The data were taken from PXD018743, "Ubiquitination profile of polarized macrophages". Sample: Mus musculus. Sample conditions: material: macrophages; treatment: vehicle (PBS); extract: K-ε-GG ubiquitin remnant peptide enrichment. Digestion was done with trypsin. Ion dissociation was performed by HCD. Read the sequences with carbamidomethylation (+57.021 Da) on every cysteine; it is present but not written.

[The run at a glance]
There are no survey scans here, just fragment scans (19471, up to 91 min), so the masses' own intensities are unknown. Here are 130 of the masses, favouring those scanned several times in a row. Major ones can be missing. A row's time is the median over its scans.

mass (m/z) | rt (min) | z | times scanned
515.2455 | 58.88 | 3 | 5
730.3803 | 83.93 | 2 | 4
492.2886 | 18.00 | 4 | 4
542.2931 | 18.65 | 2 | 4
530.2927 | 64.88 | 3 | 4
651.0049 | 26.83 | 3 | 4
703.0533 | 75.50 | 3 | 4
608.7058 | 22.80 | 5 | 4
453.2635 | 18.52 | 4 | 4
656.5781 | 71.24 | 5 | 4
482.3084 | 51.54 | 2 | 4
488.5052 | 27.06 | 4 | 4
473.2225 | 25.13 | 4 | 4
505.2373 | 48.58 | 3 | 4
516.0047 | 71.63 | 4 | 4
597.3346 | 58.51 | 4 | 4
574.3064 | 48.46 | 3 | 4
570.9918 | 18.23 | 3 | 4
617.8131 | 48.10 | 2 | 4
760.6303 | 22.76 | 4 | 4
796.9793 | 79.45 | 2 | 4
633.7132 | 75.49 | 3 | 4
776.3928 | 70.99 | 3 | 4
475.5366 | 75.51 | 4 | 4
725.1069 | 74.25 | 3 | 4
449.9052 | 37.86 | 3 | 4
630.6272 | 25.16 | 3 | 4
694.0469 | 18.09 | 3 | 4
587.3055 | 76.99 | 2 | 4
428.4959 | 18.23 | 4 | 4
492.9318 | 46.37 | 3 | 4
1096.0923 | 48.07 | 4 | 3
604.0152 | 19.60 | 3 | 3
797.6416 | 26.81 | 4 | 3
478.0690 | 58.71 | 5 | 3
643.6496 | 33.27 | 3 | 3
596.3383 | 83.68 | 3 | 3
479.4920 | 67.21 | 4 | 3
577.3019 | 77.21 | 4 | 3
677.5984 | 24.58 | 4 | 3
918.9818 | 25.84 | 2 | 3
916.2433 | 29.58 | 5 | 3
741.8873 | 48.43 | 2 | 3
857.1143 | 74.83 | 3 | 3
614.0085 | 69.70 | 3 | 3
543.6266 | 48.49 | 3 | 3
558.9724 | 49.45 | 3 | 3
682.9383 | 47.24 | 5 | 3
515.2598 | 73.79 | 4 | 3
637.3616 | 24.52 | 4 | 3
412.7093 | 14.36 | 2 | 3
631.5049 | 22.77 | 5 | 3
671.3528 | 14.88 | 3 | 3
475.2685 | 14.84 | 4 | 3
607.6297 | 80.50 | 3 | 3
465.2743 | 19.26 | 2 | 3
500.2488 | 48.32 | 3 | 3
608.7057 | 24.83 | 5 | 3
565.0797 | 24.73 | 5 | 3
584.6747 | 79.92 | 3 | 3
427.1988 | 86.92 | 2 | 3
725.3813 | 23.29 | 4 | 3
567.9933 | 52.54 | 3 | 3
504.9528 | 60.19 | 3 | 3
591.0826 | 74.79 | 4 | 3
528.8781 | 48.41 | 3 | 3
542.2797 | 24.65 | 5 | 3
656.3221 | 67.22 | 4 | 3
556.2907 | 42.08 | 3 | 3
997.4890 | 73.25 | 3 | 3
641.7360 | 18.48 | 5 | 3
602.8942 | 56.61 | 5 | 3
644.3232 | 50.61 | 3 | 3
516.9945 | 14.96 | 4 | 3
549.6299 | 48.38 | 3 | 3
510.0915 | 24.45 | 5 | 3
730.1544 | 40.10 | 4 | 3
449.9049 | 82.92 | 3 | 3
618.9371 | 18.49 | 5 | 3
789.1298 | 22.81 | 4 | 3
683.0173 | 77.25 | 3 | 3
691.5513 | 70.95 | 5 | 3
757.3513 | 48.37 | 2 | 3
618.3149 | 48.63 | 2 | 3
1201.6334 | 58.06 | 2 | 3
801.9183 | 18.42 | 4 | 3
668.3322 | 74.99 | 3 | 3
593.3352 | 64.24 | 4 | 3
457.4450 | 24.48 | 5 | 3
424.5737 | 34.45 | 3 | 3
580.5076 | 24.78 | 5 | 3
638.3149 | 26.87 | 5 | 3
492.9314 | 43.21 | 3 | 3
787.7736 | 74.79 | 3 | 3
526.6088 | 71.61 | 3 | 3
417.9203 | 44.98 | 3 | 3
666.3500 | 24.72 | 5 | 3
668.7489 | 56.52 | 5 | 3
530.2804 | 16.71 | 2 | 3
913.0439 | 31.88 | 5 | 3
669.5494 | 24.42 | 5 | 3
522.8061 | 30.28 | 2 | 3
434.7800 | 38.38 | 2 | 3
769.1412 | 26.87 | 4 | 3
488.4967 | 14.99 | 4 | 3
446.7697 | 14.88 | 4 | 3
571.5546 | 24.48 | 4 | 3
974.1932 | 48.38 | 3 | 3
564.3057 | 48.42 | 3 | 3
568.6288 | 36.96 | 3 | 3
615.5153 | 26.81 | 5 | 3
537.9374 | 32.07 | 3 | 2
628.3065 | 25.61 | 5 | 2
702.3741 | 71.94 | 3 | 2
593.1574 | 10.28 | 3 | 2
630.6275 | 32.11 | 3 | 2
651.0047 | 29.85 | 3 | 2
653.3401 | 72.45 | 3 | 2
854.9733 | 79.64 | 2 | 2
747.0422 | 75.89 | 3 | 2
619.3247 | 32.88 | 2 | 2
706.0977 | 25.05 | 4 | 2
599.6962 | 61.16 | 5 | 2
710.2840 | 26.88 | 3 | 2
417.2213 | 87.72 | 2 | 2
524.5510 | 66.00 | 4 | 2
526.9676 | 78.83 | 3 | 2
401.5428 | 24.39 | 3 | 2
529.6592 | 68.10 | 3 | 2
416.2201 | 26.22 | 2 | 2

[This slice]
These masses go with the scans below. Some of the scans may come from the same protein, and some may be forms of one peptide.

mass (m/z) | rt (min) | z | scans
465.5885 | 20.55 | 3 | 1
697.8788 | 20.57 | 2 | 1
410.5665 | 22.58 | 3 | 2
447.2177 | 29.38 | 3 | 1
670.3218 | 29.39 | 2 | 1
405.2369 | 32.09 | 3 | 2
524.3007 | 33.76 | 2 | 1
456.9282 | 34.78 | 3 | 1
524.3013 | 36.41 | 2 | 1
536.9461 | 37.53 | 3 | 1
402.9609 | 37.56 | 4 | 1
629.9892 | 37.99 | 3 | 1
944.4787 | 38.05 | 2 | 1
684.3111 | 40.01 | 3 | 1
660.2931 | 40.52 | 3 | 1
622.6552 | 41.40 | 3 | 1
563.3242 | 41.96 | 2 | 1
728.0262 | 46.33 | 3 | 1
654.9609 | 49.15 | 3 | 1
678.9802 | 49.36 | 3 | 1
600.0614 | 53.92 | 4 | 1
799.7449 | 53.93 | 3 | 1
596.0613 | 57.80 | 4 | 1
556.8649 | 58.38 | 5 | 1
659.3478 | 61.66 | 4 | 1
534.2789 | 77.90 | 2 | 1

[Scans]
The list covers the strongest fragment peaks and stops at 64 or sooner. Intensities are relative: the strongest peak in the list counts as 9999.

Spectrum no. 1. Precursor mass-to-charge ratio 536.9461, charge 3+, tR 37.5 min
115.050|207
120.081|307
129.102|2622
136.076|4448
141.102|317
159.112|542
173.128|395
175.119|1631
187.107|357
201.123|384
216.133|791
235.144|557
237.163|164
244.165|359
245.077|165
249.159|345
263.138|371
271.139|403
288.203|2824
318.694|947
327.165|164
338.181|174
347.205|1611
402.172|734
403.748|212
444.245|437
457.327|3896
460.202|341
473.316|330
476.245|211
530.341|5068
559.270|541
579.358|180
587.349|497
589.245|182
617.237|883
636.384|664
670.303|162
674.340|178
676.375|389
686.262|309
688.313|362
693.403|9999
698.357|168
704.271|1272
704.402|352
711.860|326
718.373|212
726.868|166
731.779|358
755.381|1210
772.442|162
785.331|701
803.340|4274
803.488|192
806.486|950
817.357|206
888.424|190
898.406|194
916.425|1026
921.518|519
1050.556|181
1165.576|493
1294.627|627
Suggested sequence: VSKEDEDIYK(gg)LR - almost certain
Explained peaks: 136.08 [imm Y] | 159.11 [a(2)] | 175.12 [y(1)] | 187.11 [b(2)] | 216.13 [SK internal] | 245.08 [ED internal] | 288.20 [y(2)] | 347.21 [y(4) 2+] | 402.17 [b(7) 2+] | 403.75 [y(5) 2+] | 444.25 [b(4)] | 460.20 [SKED internal] | 530.34 [y(3)] | 559.27 [b(5)] | 670.30 [b(6)-H2O] | 676.38 [y(4)-NH3] | 688.31 [b(6)] | 693.40 [y(4)] | 711.86 [y(10) 2+] | 755.38 [y(11) 2+] | 785.33 [b(7)-H2O] | 803.34 [b(7)] | 806.49 [y(5)] | 888.42 [a(8)] | 898.41 [b(8)-H2O] | 916.43 [b(8)] | 921.52 [y(6)] | 1050.56 [y(7)] | 1165.58 [y(8)] | 1294.63 [y(9)]

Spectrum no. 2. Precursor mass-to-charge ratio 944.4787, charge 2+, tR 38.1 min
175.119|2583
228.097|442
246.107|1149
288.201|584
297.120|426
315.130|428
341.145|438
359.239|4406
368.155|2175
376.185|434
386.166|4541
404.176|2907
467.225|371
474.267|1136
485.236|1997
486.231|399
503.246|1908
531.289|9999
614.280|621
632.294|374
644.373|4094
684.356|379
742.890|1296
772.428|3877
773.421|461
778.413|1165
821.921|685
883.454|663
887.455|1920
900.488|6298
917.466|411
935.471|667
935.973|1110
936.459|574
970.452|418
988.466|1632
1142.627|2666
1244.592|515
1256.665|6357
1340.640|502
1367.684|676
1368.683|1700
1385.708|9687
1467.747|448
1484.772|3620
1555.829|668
Suggested sequence: SGTSAVENK(gg)QQIGDAIR - almost certain
Explained peaks: 175.12 [y(1)] | 228.10 [b(3)-H2O] | 246.11 [b(3)] | 288.20 [y(2)] | 315.13 [b(4)-H2O] | 359.24 [y(3)] | 386.17 [b(5)-H2O] | 404.18 [b(5)] | 474.27 [y(4)] | 485.24 [b(6)-H2O] | 486.23 [b(9)-NH3 2+] | 503.25 [b(6)] | 531.29 [y(5)] | 614.28 [b(7)-H2O] | 632.29 [b(7)] | 644.37 [y(6)] | 684.36 [y(11)-H2O 2+] | 742.89 [y(12) 2+] | 772.43 [y(7)] | 778.41 [y(13) 2+] | 821.92 [y(14) 2+] | 883.45 [y(8)-NH3] | 900.49 [y(8)] | 935.47 [prec-H2O 2+] | 935.97 [prec-NH3 2+] | 970.45 [b(9)-H2O] | 988.47 [b(9)] | 1142.63 [y(9)] | 1244.59 [b(11)] | 1256.67 [y(10)] | 1340.64 [b(12)-NH3] | 1367.68 [y(11)-H2O] | 1368.68 [y(11)-NH3] | 1385.71 [y(11)] | 1467.75 [y(12)-NH3] | 1484.77 [y(12)] | 1555.83 [y(13)]

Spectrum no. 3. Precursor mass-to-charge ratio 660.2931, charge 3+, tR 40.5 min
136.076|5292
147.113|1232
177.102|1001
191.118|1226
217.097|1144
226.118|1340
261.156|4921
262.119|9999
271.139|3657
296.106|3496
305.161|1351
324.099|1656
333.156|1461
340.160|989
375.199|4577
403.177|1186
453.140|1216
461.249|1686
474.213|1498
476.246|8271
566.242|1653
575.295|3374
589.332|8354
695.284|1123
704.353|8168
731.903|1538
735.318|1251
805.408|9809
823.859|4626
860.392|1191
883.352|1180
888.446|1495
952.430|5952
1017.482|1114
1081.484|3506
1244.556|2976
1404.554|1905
Suggested sequence: GGFAK(gg)CYEM(ox)TDLTNNK - almost certain
Explained peaks: 136.08 [imm Y] | 147.11 [y(1)] | 261.16 [y(2)] | 262.12 [b(3)] | 296.11 [CY-CO internal] | 305.16 [a(4)] | 324.10 [CY internal] | 333.16 [b(4)] | 375.20 [y(3)] | 403.18 [K(gg)C internal] | 453.14 [CYE internal] | 461.25 [FAK(gg) internal] | 474.21 [AK(gg)C internal] | 476.25 [y(4)] | 566.24 [K(gg)CY internal] | 575.30 [b(5)] | 589.33 [y(5)] | 695.28 [K(gg)CYE internal] | 704.35 [y(6)] | 735.32 [b(6)] | 805.41 [y(7)] | 823.86 [y(12) 2+] | 888.45 [y(8)-CH4SO] | 952.43 [y(8)] | 1017.48 [y(9)-CH4SO] | 1081.48 [y(9)] | 1244.56 [y(10)]

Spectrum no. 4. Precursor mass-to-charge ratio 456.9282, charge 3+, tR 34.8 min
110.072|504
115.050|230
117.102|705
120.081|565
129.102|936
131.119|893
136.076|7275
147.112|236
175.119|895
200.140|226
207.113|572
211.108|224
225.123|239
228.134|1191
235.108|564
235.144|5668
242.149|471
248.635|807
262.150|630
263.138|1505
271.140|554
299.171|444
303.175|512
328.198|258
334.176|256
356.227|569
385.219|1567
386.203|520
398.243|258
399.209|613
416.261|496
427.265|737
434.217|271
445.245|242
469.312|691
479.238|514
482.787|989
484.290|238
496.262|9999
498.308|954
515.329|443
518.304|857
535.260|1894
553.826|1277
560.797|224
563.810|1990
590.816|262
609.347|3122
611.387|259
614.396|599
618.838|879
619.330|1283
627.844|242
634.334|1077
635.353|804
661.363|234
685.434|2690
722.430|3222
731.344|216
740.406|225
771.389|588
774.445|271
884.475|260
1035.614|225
Suggested sequence: VYAAK(gg)IIPHSR - almost certain
Explained peaks: 110.07 [imm H] | 136.08 [imm Y] | 175.12 [y(1)] | 207.11 [YA-CO internal] | 235.11 [YA internal] | 235.14 [a(2)] | 248.64 [y(4) 2+] | 262.15 [y(2)] | 263.14 [b(2)] | 334.18 [b(3)] | 356.23 [K(gg)I internal] | 385.22 [AAK(gg) internal] | 399.21 [y(3)] | 427.27 [AK(gg)I internal] | 469.31 [K(gg)II internal] | 479.24 [y(4)-NH3] | 482.79 [y(7) 2+] | 496.26 [y(4)] | 518.30 [y(8) 2+] | 553.83 [y(9) 2+] | 609.35 [y(5)] | 635.35 [y(10) 2+] | 722.43 [y(6)] | 1035.61 [y(8)]

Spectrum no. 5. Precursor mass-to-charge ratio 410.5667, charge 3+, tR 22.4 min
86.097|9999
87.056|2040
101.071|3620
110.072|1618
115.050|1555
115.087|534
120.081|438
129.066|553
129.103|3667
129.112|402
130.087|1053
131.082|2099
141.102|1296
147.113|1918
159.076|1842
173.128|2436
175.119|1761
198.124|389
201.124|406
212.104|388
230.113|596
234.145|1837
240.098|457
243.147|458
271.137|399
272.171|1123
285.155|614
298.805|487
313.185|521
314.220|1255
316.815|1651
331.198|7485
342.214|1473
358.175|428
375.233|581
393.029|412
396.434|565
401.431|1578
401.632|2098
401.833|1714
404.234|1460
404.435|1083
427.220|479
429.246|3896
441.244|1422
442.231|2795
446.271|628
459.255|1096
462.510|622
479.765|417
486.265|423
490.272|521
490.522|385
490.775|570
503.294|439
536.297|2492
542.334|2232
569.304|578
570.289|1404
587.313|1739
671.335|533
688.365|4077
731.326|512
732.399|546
Suggested sequence: K(gg)VSITQQPSK - almost certain
Explained peaks: 86.10 [imm L/I] | 101.07 [imm Q] | 129.10 [y(1)-H2O] | 130.09 [y(1)-NH3] | 147.11 [y(1)] | 173.13 [SI-CO internal] | 201.12 [SI internal] | 212.10 [TQ-H2O internal] | 230.11 [TQ internal] | 234.15 [y(2)] | 285.16 [y(5)-H2O 2+] | 313.19 [y(3)-H2O] | 314.22 [a(2)] | 331.20 [y(3)] | 342.21 [b(2)] | 429.25 [b(3)] | 441.24 [y(4)-H2O] | 442.23 [y(4)-NH3] | 459.26 [y(4)] | 542.33 [b(4)] | 569.30 [y(5)-H2O] | 570.29 [y(5)-NH3] | 587.31 [y(5)] | 671.34 [y(6)-NH3] | 688.37 [y(6)]

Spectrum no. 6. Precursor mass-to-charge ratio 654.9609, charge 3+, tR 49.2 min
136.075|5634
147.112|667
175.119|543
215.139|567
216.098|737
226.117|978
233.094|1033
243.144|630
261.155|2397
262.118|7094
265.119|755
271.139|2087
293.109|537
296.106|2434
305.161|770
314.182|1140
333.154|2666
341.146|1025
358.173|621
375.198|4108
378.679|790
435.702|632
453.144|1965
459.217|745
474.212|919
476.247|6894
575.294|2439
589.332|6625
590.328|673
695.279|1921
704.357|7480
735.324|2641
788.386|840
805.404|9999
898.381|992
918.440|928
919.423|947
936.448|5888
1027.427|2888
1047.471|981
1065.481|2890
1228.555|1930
Against scan 3, the neutral mass is about 16.00 Da lighter. Shared peaks include scan 3's b(6), y(1), y(2), y(3), y(4), y(5), y(6) and y(7). Moved by the same mass: scan 3's y(8) to 936.45, y(9) to 1065.48, y(10) to 1228.56.
Suggested sequence: GGFAK(gg)CYEMTDLTNNK - almost certain
Explained peaks: 136.08 [imm Y] | 147.11 [y(1)] | 215.14 [LT internal] | 216.10 [TN internal] | 233.09 [MT internal] | 243.14 [y(2)-H2O] | 261.16 [y(2)] | 262.12 [b(3)] | 305.16 [a(4)] | 314.18 [AK(gg) internal] | 333.15 [b(4)] | 358.17 [y(3)-NH3] | 375.20 [y(3)] | 453.14 [CYE internal] | 459.22 [y(4)-NH3] | 474.21 [AK(gg)C internal] | 476.25 [y(4)] | 575.29 [b(5)] | 589.33 [y(5)] | 695.28 [K(gg)CYE internal] | 704.36 [y(6)] | 735.32 [b(6)] | 788.39 [y(7)-NH3] | 805.40 [y(7)] | 898.38 [b(7)] | 918.44 [y(8)-H2O] | 919.42 [y(8)-NH3] | 936.45 [y(8)] | 1027.43 [b(8)] | 1047.47 [y(9)-H2O] | 1065.48 [y(9)] | 1228.56 [y(10)]

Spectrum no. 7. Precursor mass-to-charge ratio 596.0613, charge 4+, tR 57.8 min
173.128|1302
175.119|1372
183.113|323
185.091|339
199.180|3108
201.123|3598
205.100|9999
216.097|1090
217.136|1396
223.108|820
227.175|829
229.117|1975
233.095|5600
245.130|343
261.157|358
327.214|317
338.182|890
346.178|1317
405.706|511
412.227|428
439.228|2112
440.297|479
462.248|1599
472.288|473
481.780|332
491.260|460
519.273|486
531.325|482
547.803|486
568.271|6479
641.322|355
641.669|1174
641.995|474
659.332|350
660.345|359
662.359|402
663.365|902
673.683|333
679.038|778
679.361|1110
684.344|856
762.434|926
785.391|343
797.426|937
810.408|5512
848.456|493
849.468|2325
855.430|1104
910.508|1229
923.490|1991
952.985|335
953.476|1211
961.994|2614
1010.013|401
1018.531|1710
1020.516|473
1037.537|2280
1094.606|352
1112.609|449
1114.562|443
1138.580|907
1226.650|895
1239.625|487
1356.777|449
Suggested sequence: TMLLGRPPFETTNLK(gg)ETYR - almost certain
Explained peaks: 175.12 [y(1)] | 199.18 [LL-CO internal] | 205.10 [a(2)] | 216.10 [TN internal] | 217.14 [ML-CO internal] | 227.18 [LL internal] | 233.10 [b(2)] | 245.13 [ML internal] | 327.21 [LGR internal] | 338.18 [y(2)] | 346.18 [b(3)] | 405.71 [y(5) 2+] | 439.23 [y(3)] | 440.30 [LLGR internal] | 462.25 [y(6) 2+] | 519.27 [y(7) 2+] | 568.27 [y(4)] | 641.67 [y(15) 3+] | 679.36 [y(16) 3+] | 810.41 [y(5)] | 849.47 [b(8)-NH3] | 855.43 [y(13) 2+] | 923.49 [y(6)] | 952.99 [y(15)-H2O 2+] | 953.48 [y(15)-NH3 2+] | 961.99 [y(15) 2+] | 1010.01 [y(16)-NH3 2+] | 1018.53 [y(16) 2+] | 1020.52 [y(7)-NH3] | 1037.54 [y(7)] | 1138.58 [y(8)] | 1239.63 [y(9)]

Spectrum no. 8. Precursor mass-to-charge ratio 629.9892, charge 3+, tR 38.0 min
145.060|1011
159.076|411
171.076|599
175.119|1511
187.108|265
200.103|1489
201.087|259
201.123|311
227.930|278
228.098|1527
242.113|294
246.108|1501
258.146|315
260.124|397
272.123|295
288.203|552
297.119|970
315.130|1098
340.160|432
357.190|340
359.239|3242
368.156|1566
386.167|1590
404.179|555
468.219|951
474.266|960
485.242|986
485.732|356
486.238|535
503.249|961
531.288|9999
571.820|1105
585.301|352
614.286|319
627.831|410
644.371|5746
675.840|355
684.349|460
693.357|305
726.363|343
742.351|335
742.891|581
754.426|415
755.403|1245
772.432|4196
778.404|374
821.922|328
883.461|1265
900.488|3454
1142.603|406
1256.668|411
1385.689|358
Same neutral mass as scan 2, in a different charge state and at about the same time. The peaks in common include scan 2's y(5), y(6), y(7), y(8), y(10), y(12) 2+, y(13) 2+ and y(14) 2+.
Suggested sequence: SGTSAVENK(gg)QQIGDAIR - almost certain
Explained peaks: 145.06 [b(2)] | 159.08 [GT internal] | 175.12 [y(1)] | 228.10 [b(3)-H2O] | 242.11 [TSA-H2O internal] | 246.11 [b(3)] | 258.15 [SAV internal] | 260.12 [TSA internal] | 288.20 [y(2)] | 315.13 [b(4)-H2O] | 357.19 [NK(gg) internal] | 359.24 [y(3)] | 386.17 [b(5)-H2O] | 404.18 [b(5)] | 474.27 [y(4)] | 485.24 [NK(gg)Q internal] | 485.73 [b(9)-H2O 2+] | 503.25 [b(6)] | 531.29 [y(5)] | 571.82 [y(9) 2+] | 585.30 [VENK(gg) internal] | 614.29 [ENK(gg)Q internal] | 644.37 [y(6)] | 684.35 [y(11)-H2O 2+] | 693.36 [y(11) 2+] | 742.89 [y(12) 2+] | 754.43 [y(7)-H2O] | 755.40 [y(7)-NH3] | 772.43 [y(7)] | 778.40 [y(13) 2+] | 821.92 [y(14) 2+] | 883.46 [y(8)-NH3] | 900.49 [y(8)] | 1256.67 [y(10)]

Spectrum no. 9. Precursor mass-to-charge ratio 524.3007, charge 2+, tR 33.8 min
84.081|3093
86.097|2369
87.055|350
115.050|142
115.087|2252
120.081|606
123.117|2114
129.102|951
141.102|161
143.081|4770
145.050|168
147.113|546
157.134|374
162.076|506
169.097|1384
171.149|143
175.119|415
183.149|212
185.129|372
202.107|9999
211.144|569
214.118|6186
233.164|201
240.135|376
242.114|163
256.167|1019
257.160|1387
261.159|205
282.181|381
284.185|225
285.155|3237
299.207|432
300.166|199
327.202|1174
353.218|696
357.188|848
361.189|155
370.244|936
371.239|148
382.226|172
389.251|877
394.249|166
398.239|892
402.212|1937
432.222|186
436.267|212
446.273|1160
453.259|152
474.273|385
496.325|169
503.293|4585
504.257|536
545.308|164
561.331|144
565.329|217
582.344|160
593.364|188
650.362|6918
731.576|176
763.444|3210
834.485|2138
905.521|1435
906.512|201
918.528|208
Suggested sequence: AAAALFGGK(gg)K - almost certain
Explained peaks: 84.08 [imm K-NH3] | 86.10 [imm L/I] | 87.06 [GG-CO internal] | 115.05 [GG internal] | 115.09 [a(2)] | 120.08 [imm F] | 129.10 [y(1)-H2O] | 143.08 [b(2)] | 147.11 [y(1)] | 157.13 [AL-CO internal] | 185.13 [AL internal] | 214.12 [b(3)] | 233.16 [LF-CO internal] | 256.17 [AAL internal] | 257.16 [a(4)] | 261.16 [LF internal] | 285.16 [b(4)] | 300.17 [GK(gg) internal] | 327.20 [AAAL internal] | 357.19 [GGK(gg) internal] | 370.24 [a(5)] | 371.24 [y(2)-H2O] | 382.23 [y(6) 2+] | 389.25 [y(2)] | 398.24 [b(5)] | 446.27 [y(3)] | 453.26 [y(8) 2+] | 503.29 [y(4)] | 504.26 [FGGK(gg) internal] | 545.31 [b(6)] | 650.36 [y(5)] | 763.44 [y(6)] | 834.49 [y(7)] | 905.52 [y(8)]

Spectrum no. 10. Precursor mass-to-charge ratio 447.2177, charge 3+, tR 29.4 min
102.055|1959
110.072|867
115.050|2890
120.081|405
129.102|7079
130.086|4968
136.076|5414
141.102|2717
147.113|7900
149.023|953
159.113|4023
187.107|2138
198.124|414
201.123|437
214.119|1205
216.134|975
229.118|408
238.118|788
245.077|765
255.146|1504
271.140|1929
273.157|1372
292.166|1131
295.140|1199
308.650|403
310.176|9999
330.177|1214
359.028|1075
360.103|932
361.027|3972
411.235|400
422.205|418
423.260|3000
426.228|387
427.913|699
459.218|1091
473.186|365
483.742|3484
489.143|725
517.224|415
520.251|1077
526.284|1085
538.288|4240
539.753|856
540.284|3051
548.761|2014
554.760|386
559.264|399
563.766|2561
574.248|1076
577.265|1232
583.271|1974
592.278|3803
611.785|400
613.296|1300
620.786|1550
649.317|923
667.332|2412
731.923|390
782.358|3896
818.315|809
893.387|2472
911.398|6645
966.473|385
Relative to scan 1, the neutral mass is about 269.19 Da lighter. Recurring here: that scan's b(2). Moved by the same mass, divided by the ion's charge: that scan's y(10) 2+ to 577.27 (y(8) 2+ here), y(11) 2+ to 620.79 (y(9) 2+ here).
Suggested sequence: VSK(gg)EDEDIYK - almost certain
Explained peaks: 102.06 [imm E] | 129.10 [y(1)-H2O] | 130.09 [y(1)-NH3] | 136.08 [imm Y] | 147.11 [y(1)] | 159.11 [a(2)] | 187.11 [b(2)] | 201.12 [DI-CO internal] | 229.12 [DI internal] | 245.08 [ED internal] | 292.17 [y(2)-H2O] | 310.18 [y(2)] | 330.18 [SK(gg) internal] | 360.10 [DED internal] | 411.24 [b(3)-H2O] | 423.26 [y(3)] | 459.22 [SK(gg)E internal] | 473.19 [DEDI internal] | 489.14 [EDED internal] | 538.29 [y(4)] | 574.25 [SK(gg)ED internal] | 577.27 [y(8) 2+] | 611.79 [y(9)-H2O 2+] | 620.79 [y(9) 2+] | 649.32 [y(5)-H2O] | 667.33 [y(5)] | 782.36 [y(6)] | 893.39 [y(7)-H2O] | 911.40 [y(7)]

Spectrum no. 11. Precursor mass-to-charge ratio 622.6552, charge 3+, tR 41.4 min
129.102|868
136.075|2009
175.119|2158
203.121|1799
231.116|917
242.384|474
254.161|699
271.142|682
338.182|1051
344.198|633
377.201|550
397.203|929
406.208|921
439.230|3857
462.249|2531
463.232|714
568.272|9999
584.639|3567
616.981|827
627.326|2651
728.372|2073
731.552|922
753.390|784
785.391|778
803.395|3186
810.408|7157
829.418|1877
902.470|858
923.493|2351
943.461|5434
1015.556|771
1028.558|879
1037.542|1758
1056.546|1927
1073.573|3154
Against scan 7, the neutral mass is about 515.27 Da lighter. Shared peaks include scan 7's y(1), y(2), y(3), y(4), y(5), y(6), y(6) 2+ and y(7).
Suggested sequence: RPPFETTNLK(gg)ETYR - almost certain
Explained peaks: 136.08 [imm Y] | 175.12 [y(1)] | 254.16 [b(2)] | 338.18 [y(2)] | 406.21 [b(7)-H2O 2+] | 439.23 [y(3)] | 462.25 [y(6) 2+] | 463.23 [b(8)-H2O 2+] | 568.27 [y(4)] | 616.98 [prec-NH3 3+] | 627.33 [b(5)] | 728.37 [b(6)] | 810.41 [y(5)] | 829.42 [b(7)] | 923.49 [y(6)] | 943.46 [b(8)] | 1028.56 [a(9)] | 1037.54 [y(7)] | 1056.55 [b(9)]

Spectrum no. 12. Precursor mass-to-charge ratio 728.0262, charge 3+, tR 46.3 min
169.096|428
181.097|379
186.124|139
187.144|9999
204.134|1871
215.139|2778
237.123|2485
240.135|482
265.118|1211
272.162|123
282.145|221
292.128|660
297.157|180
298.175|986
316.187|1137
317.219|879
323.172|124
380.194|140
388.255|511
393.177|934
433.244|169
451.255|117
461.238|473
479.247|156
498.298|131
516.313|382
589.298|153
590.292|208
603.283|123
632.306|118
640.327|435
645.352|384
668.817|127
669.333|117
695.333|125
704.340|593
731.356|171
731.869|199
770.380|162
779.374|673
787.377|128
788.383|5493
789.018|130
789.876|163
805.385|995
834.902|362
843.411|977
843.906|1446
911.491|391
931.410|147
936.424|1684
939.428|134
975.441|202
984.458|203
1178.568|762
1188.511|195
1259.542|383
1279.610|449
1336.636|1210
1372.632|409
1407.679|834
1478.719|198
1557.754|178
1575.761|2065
Suggested sequence: TITYQPAAGTK(gg)MCEQALGK - almost certain
Explained peaks: 169.10 [PA internal] | 186.12 [y(2)-H2O] | 187.14 [a(2)] | 204.13 [y(2)] | 215.14 [b(2)] | 237.12 [TY-CO internal] | 240.14 [PAA internal] | 265.12 [TY internal] | 292.13 [YQ internal] | 297.16 [QPA internal] | 298.18 [b(3)-H2O] | 316.19 [b(3)] | 317.22 [y(3)] | 388.26 [y(4)] | 393.18 [TYQ internal] | 451.26 [a(4)] | 461.24 [b(4)-H2O] | 479.25 [b(4)] | 516.31 [y(5)] | 589.30 [b(5)-H2O] | 645.35 [y(6)] | 668.82 [y(11) 2+] | 695.33 [y(12)-H2O 2+] | 704.34 [y(12) 2+] | 779.37 [y(14)-H2O 2+] | 787.38 [y(7)-H2O] | 788.38 [y(14) 2+] | 805.39 [y(7)] | 843.41 [y(15)-H2O 2+] | 843.91 [y(15)-NH3 2+] | 936.42 [y(8)] | 984.46 [y(17) 2+] | 1178.57 [y(9)] | 1279.61 [y(10)] | 1336.64 [y(11)] | 1407.68 [y(12)] | 1478.72 [y(13)] | 1557.75 [y(14)-H2O] | 1575.76 [y(14)]

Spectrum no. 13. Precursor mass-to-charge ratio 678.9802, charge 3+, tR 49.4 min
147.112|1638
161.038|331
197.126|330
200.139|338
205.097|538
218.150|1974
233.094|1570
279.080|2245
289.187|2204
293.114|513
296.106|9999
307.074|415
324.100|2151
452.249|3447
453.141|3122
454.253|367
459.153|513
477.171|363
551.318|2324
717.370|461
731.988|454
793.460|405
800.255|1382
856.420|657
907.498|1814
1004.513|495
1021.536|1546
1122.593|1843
Suggested sequence: CYEMTDLTNNK(gg)VYAAK - almost certain
Explained peaks: 147.11 [y(1)] | 200.14 [y(2)-H2O] | 218.15 [y(2)] | 233.09 [MT internal] | 289.19 [y(3)] | 293.11 [YE internal] | 296.11 [a(2)] | 324.10 [b(2)] | 452.25 [y(4)] | 453.14 [b(3)] | 454.25 [y(7) 2+] | 551.32 [y(5)] | 717.37 [y(12)-H2O 2+] | 793.46 [y(6)] | 800.26 [b(6)] | 856.42 [y(14) 2+] | 907.50 [y(7)] | 1004.51 [y(8)-NH3] | 1021.54 [y(8)] | 1122.59 [y(9)]

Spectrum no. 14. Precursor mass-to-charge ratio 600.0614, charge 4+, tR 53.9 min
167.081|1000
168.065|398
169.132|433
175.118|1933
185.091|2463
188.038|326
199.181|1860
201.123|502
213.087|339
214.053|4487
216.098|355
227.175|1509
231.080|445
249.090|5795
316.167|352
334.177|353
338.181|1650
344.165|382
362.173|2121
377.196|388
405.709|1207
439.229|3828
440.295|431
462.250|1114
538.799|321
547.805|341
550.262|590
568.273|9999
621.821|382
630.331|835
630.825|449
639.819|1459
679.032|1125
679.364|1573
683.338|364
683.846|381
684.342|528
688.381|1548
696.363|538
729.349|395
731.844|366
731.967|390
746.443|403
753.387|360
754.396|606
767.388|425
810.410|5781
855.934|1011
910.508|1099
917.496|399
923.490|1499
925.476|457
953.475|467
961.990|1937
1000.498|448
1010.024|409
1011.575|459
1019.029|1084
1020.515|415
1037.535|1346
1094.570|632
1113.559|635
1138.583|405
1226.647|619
Compared with scan 7, the neutral mass is about 16.00 Da heavier. The peaks in common include scan 7's y(4), y(5), y(5) 2+, y(6), y(6) 2+, y(7), y(8) and y(15) 2+. Shifted by that mass: scan 7's b(2) to 249.09, b(3) to 362.17.
Suggested sequence: TM(ox)LLGRPPFETTNLK(gg)ETYR - almost certain
Explained peaks: 175.12 [y(1)] | 185.09 [b(2)-CH4SO] | 199.18 [LL-CO internal] | 216.10 [TN internal] | 227.18 [LL internal] | 231.08 [b(2)-H2O] | 249.09 [b(2)] | 334.18 [a(3)] | 338.18 [y(2)] | 344.17 [b(3)-H2O] | 362.17 [b(3)] | 405.71 [y(5) 2+] | 439.23 [y(3)] | 440.30 [LLGR internal] | 462.25 [y(6) 2+] | 550.26 [y(4)-H2O] | 568.27 [y(4)] | 630.33 [b(11) 2+] | 688.38 [b(6)] | 810.41 [y(5)] | 923.49 [y(6)] | 953.48 [y(15)-NH3 2+] | 961.99 [y(15) 2+] | 1010.02 [y(16)-NH3 2+] | 1020.52 [y(7)-NH3] | 1037.54 [y(7)] | 1138.58 [y(8)]

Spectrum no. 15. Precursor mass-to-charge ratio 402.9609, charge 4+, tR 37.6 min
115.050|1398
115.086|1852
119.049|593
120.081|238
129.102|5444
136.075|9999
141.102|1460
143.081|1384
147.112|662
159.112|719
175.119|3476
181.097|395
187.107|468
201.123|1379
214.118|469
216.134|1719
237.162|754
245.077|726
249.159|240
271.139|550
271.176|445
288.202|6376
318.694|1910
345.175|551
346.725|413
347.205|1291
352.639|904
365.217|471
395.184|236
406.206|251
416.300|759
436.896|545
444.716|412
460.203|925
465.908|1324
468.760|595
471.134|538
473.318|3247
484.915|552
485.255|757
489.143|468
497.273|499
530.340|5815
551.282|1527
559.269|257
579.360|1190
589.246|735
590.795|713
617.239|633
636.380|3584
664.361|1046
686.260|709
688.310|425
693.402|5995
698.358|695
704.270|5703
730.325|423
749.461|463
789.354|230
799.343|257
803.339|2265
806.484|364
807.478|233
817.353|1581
The same neutral mass as scan 1, at another charge and at about the same time. Recurring here: scan 1's b(6), b(7), y(1), y(2), y(3), y(4), y(4) 2+ and y(5).
Suggested sequence: VSKEDEDIYK(gg)LR - almost certain
Explained peaks: 136.08 [imm Y] | 159.11 [a(2)] | 175.12 [y(1)] | 187.11 [b(2)] | 216.13 [SK internal] | 245.08 [ED internal] | 271.18 [y(2)-NH3] | 288.20 [y(2)] | 345.18 [SKE internal] | 347.21 [y(4) 2+] | 406.21 [YK(gg) internal] | 460.20 [SKED internal] | 489.14 [EDED internal] | 530.34 [y(3)] | 559.27 [b(5)] | 688.31 [b(6)] | 693.40 [y(4)] | 803.34 [b(7)] | 806.48 [y(5)]

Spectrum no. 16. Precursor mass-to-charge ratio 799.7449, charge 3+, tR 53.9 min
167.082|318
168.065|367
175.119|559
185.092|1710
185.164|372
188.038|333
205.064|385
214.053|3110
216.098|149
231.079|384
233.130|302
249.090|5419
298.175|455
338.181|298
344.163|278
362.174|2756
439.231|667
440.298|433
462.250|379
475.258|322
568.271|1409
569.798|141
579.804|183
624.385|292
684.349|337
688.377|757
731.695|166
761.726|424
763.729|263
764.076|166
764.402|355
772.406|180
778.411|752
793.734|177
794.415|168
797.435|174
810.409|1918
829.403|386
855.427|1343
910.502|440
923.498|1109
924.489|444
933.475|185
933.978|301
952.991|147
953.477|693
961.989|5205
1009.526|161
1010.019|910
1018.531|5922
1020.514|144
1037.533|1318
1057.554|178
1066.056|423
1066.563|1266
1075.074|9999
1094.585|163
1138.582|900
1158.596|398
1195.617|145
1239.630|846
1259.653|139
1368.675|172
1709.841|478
Same neutral mass as scan 14, in a different charge state and at about the same time. Recurring here: scan 14's y(3), y(4), y(5), y(6), y(6) 2+, y(7), y(8) and y(15) 2+.
Suggested sequence: TM(ox)LLGRPPFETTNLK(gg)ETYR - almost certain
Explained peaks: 175.12 [y(1)] | 185.09 [b(2)-CH4SO] | 216.10 [TN internal] | 231.08 [b(2)-H2O] | 249.09 [b(2)] | 298.18 [b(3)-CH4SO] | 338.18 [y(2)] | 344.16 [b(3)-H2O] | 362.17 [b(3)] | 439.23 [y(3)] | 440.30 [LLGR internal] | 462.25 [y(6) 2+] | 475.26 [b(4)] | 568.27 [y(4)] | 569.80 [y(8) 2+] | 579.80 [b(10) 2+] | 624.39 [b(6)-CH4SO] | 688.38 [b(6)] | 778.41 [prec-CH4SO 3+] | 793.73 [prec-H2O 3+] | 794.42 [b(14) 2+] | 810.41 [y(5)] | 855.43 [y(13) 2+] | 923.50 [y(6)] | 933.48 [y(14) 2+] | 933.98 [y(14) 2+ isotope] | 952.99 [y(15)-H2O 2+] | 953.48 [y(15)-NH3 2+] | 961.99 [y(15) 2+] | 1009.53 [y(16)-H2O 2+] | 1010.02 [y(16)-NH3 2+] | 1018.53 [y(16) 2+] | 1020.51 [y(7)-NH3] | 1037.53 [y(7)] | 1066.56 [y(17)-NH3 2+] | 1075.07 [y(17) 2+] | 1138.58 [y(8)] | 1158.60 [b(10)] | 1239.63 [y(9)] | 1259.65 [b(11)] | 1368.68 [y(10)] | 1709.84 [y(13)]

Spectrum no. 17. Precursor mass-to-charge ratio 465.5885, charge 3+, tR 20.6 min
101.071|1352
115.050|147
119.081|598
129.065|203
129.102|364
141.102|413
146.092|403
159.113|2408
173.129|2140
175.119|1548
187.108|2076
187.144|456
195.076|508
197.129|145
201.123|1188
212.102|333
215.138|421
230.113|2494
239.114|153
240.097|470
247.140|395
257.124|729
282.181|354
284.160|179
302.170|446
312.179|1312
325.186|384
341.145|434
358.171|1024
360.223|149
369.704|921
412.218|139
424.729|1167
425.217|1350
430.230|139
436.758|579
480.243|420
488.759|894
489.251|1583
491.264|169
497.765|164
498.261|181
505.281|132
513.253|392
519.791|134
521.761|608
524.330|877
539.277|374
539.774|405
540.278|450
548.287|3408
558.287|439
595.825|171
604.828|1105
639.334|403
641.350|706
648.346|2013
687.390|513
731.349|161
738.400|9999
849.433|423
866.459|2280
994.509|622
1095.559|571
Suggested sequence: VSITQQPSK(gg)HR - almost certain
Explained peaks: 101.07 [imm Q] | 159.11 [a(2)] | 173.13 [SI-CO internal] | 175.12 [y(1)] | 187.11 [b(2)] | 187.14 [IT-CO internal] | 197.13 [IT-H2O internal] | 201.12 [SI internal] | 212.10 [TQ-H2O internal] | 215.14 [IT internal] | 230.11 [TQ internal] | 257.12 [QQ internal] | 282.18 [b(3)-H2O] | 284.16 [SIT-H2O internal] | 302.17 [SIT internal] | 312.18 [y(2)] | 358.17 [TQQ internal] | 369.70 [y(5) 2+] | 424.73 [y(6)-H2O 2+] | 425.22 [y(6)-NH3 2+] | 430.23 [SITQ internal] | 488.76 [y(7)-H2O 2+] | 489.25 [y(7)-NH3 2+] | 497.77 [y(7) 2+] | 498.26 [y(7) 2+ isotope] | 539.28 [y(8)-H2O 2+] | 539.77 [y(8)-NH3 2+] | 540.28 [y(8)-NH3 2+ isotope] | 548.29 [y(8) 2+] | 595.83 [y(9)-H2O 2+] | 604.83 [y(9) 2+] | 641.35 [y(4)] | 648.35 [y(10) 2+] | 738.40 [y(5)] | 849.43 [y(6)-NH3] | 866.46 [y(6)] | 994.51 [y(7)] | 1095.56 [y(8)]

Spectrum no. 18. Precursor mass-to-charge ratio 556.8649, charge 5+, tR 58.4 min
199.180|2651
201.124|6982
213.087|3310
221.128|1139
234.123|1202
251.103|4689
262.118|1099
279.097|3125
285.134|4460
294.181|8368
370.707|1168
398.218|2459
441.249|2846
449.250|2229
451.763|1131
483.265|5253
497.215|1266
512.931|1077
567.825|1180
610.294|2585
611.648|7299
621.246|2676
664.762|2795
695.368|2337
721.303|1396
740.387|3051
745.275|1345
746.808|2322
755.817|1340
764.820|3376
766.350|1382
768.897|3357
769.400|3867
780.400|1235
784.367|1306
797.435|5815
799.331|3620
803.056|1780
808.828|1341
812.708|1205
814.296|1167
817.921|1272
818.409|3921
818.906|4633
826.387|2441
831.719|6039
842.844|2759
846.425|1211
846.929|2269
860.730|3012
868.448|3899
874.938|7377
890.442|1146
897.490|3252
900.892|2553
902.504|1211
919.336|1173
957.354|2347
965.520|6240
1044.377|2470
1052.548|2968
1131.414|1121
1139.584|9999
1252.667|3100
Suggested sequence: LSSSCCHTVPDFHLSSPAK(gg)NFFK - almost certain
Explained peaks: 201.12 [b(2)] | 213.09 [PD internal] | 221.13 [y(3) 2+] | 234.12 [NF-CO internal] | 262.12 [NF internal] | 285.13 [FH internal] | 294.18 [y(2)] | 398.22 [FHL internal] | 441.25 [y(3)] | 483.27 [y(7) 2+] | 497.22 [PDFH internal] | 512.93 [y(12) 3+] | 610.29 [PDFHL internal] | 695.37 [y(11) 2+] | 755.82 [b(13)-H2O 2+] | 764.82 [b(13) 2+] | 768.90 [y(12) 2+] | 769.40 [y(12) 2+ isotope] | 780.40 [y(5)-NH3] | 797.44 [y(5)] | 814.30 [b(7)-H2O] | 831.72 [y(20) 3+] | 860.73 [y(21) 3+] | 874.94 [y(14) 2+] | 965.52 [y(7)] | 1052.55 [y(8)] | 1139.58 [y(9)] | 1252.67 [y(10)]

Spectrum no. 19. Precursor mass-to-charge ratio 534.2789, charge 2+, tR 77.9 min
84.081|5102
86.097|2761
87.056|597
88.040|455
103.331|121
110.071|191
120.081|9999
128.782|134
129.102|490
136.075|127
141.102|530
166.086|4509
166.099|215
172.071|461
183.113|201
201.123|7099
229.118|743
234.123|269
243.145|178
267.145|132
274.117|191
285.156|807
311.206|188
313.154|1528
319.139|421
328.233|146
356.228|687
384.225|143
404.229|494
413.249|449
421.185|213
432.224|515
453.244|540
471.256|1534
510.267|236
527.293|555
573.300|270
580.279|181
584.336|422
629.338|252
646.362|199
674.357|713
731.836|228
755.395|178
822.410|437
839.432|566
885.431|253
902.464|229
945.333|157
Suggested sequence: DLK(gg)LGNFF - almost certain
Explained peaks: 86.10 [imm L/I] | 87.06 [imm N] | 88.04 [a(1)] | 120.08 [imm F] | 166.09 [y(1)] | 172.07 [GN internal] | 201.12 [a(2)] | 229.12 [b(2)] | 285.16 [LGN internal] | 313.15 [y(2)] | 319.14 [GNF internal] | 328.23 [LK(gg)-CO internal] | 356.23 [LK(gg) internal] | 413.25 [K(gg)LG internal] | 432.22 [LGNF internal] | 453.24 [b(3)-H2O] | 471.26 [b(3)] | 527.29 [K(gg)LGN internal] | 580.28 [y(5)-NH3] | 584.34 [b(4)] | 755.40 [b(6)] | 822.41 [y(6)-NH3] | 839.43 [y(6)] | 885.43 [b(7)-NH3] | 902.46 [b(7)]

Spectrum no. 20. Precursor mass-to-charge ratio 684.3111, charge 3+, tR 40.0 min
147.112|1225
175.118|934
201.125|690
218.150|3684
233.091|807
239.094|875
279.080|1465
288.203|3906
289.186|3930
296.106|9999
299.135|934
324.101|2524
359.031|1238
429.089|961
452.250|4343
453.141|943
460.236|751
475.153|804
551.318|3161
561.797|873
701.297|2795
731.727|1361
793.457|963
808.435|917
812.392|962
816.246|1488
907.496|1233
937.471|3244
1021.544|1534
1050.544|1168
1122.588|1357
Against scan 13, this peptide measures about 15.99 Da heavier. Shared peaks include that scan's y(2), y(3), y(4), y(5), y(6), y(7), y(8) and y(9). Moved by the same mass: scan 13's b(6) to 816.25.
Suggested sequence: CYEM(ox)TDLTNNK(gg)VYAAK - almost certain
Explained peaks: 147.11 [y(1)] | 201.13 [y(2)-NH3] | 218.15 [y(2)] | 289.19 [y(3)] | 296.11 [a(2)] | 324.10 [b(2)] | 452.25 [y(4)] | 453.14 [b(3)] | 551.32 [y(5)] | 561.80 [y(9) 2+] | 793.46 [y(6)] | 816.25 [b(6)] | 907.50 [y(7)] | 1021.54 [y(8)] | 1122.59 [y(9)]

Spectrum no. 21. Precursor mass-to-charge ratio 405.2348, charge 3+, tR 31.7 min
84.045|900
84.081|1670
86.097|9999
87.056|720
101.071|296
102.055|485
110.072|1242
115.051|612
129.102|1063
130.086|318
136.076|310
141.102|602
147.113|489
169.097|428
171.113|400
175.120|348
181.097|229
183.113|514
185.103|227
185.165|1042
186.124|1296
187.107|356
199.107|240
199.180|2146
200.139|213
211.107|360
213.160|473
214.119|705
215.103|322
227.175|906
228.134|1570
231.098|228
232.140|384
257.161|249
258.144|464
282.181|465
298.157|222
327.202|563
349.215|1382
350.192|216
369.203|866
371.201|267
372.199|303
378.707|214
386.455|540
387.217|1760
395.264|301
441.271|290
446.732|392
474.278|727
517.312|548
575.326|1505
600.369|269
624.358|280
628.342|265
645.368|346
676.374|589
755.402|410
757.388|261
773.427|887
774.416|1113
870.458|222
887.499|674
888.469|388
Suggested sequence: IIVDPTTGK(gg)R - almost certain
Explained peaks: 86.10 [imm L/I] | 171.11 [PT-CO internal] | 175.12 [y(1)] | 181.10 [PT-H2O internal] | 185.17 [IV-CO internal] | 187.11 [VD-CO internal] | 199.11 [PT internal] | 199.18 [a(2)] | 213.16 [IV internal] | 215.10 [VD internal] | 227.18 [b(2)] | 378.71 [y(6)-NH3 2+] | 387.22 [y(6) 2+] | 441.27 [b(4)] | 474.28 [y(3)] | 575.33 [y(4)] | 676.37 [y(5)] | 773.43 [y(6)]

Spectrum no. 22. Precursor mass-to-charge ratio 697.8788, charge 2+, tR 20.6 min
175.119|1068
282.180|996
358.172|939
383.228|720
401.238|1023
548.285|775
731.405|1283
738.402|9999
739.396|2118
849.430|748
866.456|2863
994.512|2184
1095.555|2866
The same neutral mass as scan 17, at another charge and at about the same time. The peaks in common include that scan's y(1), y(5), y(6), y(7), y(8) and y(8) 2+.
Suggested sequence: VSITQQPSK(gg)HR - almost certain
Explained peaks: 175.12 [y(1)] | 282.18 [b(3)-H2O] | 358.17 [TQQ internal] | 383.23 [b(4)-H2O] | 401.24 [b(4)] | 548.29 [y(8) 2+] | 738.40 [y(5)] | 849.43 [y(6)-NH3] | 866.46 [y(6)] | 994.51 [y(7)] | 1095.56 [y(8)]

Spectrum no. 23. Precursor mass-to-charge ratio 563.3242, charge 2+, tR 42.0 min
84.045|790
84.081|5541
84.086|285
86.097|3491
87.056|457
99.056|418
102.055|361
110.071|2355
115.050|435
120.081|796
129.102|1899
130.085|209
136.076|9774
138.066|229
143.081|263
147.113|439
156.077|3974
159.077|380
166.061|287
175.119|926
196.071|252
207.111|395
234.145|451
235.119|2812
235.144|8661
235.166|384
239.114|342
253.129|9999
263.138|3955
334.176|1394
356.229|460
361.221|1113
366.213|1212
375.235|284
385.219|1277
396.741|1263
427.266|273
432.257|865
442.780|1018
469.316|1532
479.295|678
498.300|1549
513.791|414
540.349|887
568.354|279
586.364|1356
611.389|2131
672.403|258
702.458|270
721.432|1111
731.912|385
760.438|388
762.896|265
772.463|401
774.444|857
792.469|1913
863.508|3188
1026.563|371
Relative to scan 4, this peptide measures about 243.13 Da lighter. Recurring here: scan 4's b(2) and b(3). Shifted by that mass, divided by the ion's charge: scan 4's y(3) to 156.08 (y(1) here), y(4) to 253.13 (y(2) here), y(5) to 366.21 (y(3) here), y(6) to 479.30 (y(4) here), y(7) 2+ to 361.22 (y(5) 2+ here).
Suggested sequence: VYAAK(gg)IIPH - almost certain
Explained peaks: 86.10 [imm L/I] | 110.07 [imm H] | 136.08 [imm Y] | 138.07 [y(1)-H2O] | 143.08 [AA internal] | 156.08 [y(1)] | 235.12 [y(2)-H2O] | 235.14 [a(2)] | 253.13 [y(2)] | 263.14 [b(2)] | 334.18 [b(3)] | 356.23 [K(gg)I internal] | 361.22 [y(5) 2+] | 366.21 [y(3)] | 385.22 [AAK(gg) internal] | 396.74 [y(6) 2+] | 427.27 [AK(gg)I internal] | 432.26 [y(7) 2+] | 469.32 [K(gg)II internal] | 479.30 [y(4)] | 498.30 [AAK(gg)I internal] | 513.79 [y(8) 2+] | 540.35 [AK(gg)II internal] | 721.43 [y(5)] | 760.44 [b(6)] | 792.47 [y(6)] | 863.51 [y(7)] | 1026.56 [y(8)]

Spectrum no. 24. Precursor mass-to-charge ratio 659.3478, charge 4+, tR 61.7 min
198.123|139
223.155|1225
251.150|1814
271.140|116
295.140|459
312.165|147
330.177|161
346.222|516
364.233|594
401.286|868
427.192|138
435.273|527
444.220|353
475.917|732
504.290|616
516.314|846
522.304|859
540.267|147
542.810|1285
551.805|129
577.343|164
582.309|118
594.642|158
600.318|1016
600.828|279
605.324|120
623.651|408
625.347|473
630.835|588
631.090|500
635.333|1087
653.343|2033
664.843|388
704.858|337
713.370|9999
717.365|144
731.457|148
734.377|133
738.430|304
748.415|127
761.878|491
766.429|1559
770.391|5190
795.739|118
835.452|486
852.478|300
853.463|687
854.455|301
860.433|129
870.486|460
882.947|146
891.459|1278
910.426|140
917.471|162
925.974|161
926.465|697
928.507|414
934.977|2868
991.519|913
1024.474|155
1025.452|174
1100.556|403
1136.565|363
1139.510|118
Suggested sequence: HLIASMLSK(gg)NPEDRPSLDDIIR - almost certain
Explained peaks: 223.16 [a(2)] | 251.15 [b(2)] | 312.17 [SK(gg)-H2O internal] | 330.18 [SK(gg) internal] | 346.22 [b(3)-H2O] | 364.23 [b(3)] | 401.29 [y(3)] | 435.27 [b(4)] | 444.22 [SK(gg)N internal] | 475.92 [y(12) 3+] | 504.29 [b(5)-H2O] | 516.31 [y(4)] | 522.30 [b(5)] | 542.81 [y(9) 2+] | 594.64 [y(14) 3+] | 600.32 [y(10) 2+] | 605.32 [b(10) 2+] | 623.65 [y(15) 3+] | 625.35 [a(6)] | 635.33 [b(6)-H2O] | 653.34 [b(6)] | 664.84 [y(11) 2+] | 704.86 [y(12)-NH3 2+] | 713.37 [y(12) 2+] | 738.43 [a(7)] | 748.42 [b(7)-H2O] | 761.88 [y(13)-NH3 2+] | 766.43 [b(7)] | 770.39 [y(13) 2+] | 835.45 [b(8)-H2O] | 853.46 [b(8)] | 882.95 [y(14)-NH3 2+] | 891.46 [y(14) 2+] | 925.97 [y(15)-H2O 2+] | 926.47 [y(15)-NH3 2+] | 928.51 [y(8)] | 934.98 [y(15) 2+] | 991.52 [y(16) 2+] | 1100.56 [y(18) 2+]

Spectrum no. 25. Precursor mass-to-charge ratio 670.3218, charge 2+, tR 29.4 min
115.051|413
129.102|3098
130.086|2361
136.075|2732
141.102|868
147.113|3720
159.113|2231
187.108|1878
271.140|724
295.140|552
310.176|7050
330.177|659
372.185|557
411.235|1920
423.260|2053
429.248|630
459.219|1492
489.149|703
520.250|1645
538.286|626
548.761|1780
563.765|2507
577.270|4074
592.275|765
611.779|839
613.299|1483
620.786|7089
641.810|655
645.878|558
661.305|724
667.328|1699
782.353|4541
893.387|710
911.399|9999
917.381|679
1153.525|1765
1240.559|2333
The same neutral mass as scan 10, at another charge and at about the same time. Shared peaks include scan 10's y(2), y(3), y(4), y(5), y(6), y(7), y(8) 2+ and y(9) 2+.
Suggested sequence: VSK(gg)EDEDIYK - almost certain
Explained peaks: 129.10 [y(1)-H2O] | 130.09 [y(1)-NH3] | 136.08 [imm Y] | 147.11 [y(1)] | 159.11 [a(2)] | 187.11 [b(2)] | 310.18 [y(2)] | 330.18 [SK(gg) internal] | 372.19 [K(gg)E internal] | 411.24 [b(3)-H2O] | 423.26 [y(3)] | 429.25 [b(3)] | 459.22 [SK(gg)E internal] | 538.29 [y(4)] | 577.27 [y(8) 2+] | 611.78 [y(9)-H2O 2+] | 620.79 [y(9) 2+] | 667.33 [y(5)] | 782.35 [y(6)] | 893.39 [y(7)-H2O] | 911.40 [y(7)] | 917.38 [b(7)] | 1153.53 [y(8)] | 1240.56 [y(9)]

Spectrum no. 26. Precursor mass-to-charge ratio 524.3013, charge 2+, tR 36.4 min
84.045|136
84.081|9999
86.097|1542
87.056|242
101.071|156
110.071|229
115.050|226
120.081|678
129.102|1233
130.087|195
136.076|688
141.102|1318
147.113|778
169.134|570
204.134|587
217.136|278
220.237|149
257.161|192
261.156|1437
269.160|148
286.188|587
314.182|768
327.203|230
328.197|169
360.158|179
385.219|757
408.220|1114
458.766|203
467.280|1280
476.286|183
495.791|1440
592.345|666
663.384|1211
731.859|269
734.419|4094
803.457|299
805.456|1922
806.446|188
Suggested sequence: K(gg)AAAALFGGK - almost certain
Explained peaks: 84.08 [imm K-NH3] | 86.10 [imm L/I] | 87.06 [GG-CO internal] | 115.05 [GG internal] | 120.08 [imm F] | 129.10 [y(1)-H2O] | 130.09 [y(1)-NH3] | 147.11 [y(1)] | 204.13 [y(2)] | 261.16 [y(3)] | 286.19 [a(2)] | 314.18 [b(2)] | 327.20 [AAAL internal] | 385.22 [b(3)] | 408.22 [y(4)] | 592.35 [y(6)] | 663.38 [y(7)] | 734.42 [y(8)] | 805.46 [y(9)]

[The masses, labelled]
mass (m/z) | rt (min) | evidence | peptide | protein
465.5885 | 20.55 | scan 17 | VSITQQPSK(gg)HR | Plk2
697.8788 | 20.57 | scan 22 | VSITQQPSK(gg)HR | Plk2
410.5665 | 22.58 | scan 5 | K(gg)VSITQQPSK | Plk2
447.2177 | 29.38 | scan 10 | VSK(gg)EDEDIYK | Plk2
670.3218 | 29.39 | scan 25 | VSK(gg)EDEDIYK | Plk2
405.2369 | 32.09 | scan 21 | IIVDPTTGK(gg)R | Plk2
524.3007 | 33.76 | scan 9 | AAAALFGGK(gg)K | Plk2
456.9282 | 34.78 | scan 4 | VYAAK(gg)IIPHSR | Plk2
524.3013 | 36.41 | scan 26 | K(gg)AAAALFGGK | Plk2
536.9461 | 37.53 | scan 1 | VSKEDEDIYK(gg)LR | Plk2
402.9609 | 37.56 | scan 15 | VSKEDEDIYK(gg)LR | Plk2
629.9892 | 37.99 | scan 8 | SGTSAVENK(gg)QQIGDAIR | Plk2
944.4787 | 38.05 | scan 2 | SGTSAVENK(gg)QQIGDAIR | Plk2
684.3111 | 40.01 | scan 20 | CYEM(ox)TDLTNNK(gg)VYAAK | Plk2
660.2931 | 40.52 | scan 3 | GGFAK(gg)CYEM(ox)TDLTNNK | Plk2
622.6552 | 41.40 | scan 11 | RPPFETTNLK(gg)ETYR | Plk2
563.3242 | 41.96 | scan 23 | VYAAK(gg)IIPH | Plk2
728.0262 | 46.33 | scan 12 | TITYQPAAGTK(gg)MCEQALGK | Plk2
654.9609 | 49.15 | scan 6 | GGFAK(gg)CYEMTDLTNNK | Plk2
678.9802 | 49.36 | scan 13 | CYEMTDLTNNK(gg)VYAAK | Plk2
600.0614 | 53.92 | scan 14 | TM(ox)LLGRPPFETTNLK(gg)ETYR | Plk2
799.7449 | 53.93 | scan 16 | TM(ox)LLGRPPFETTNLK(gg)ETYR | Plk2
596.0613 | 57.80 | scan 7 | TMLLGRPPFETTNLK(gg)ETYR | Plk2
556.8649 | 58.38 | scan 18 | LSSSCCHTVPDFHLSSPAK(gg)NFFK | Plk2
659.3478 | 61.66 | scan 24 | HLIASMLSK(gg)NPEDRPSLDDIIR | Plk2
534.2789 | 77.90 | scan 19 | DLK(gg)LGNFF | Plk2 (or a close relative)

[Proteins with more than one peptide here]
- Scans 1, 2, 3, 4, 5, 6, 7, 8, 9, 10, 11, 12, 13, 14, 15, 16, 17, 18, 19, 20, 21, 22, 23, 24, 25 and 26: 18 peptides of Serine/threonine-protein kinase PLK2 (Plk2, P53351). These scans cover residues 6-24, 69-78, 88-114, 202-209, 269-287, 306-327, 340-373, 385-396, 401-412 and 427-443 of its 682 residues. 1 of the peptides could also come from a close relative.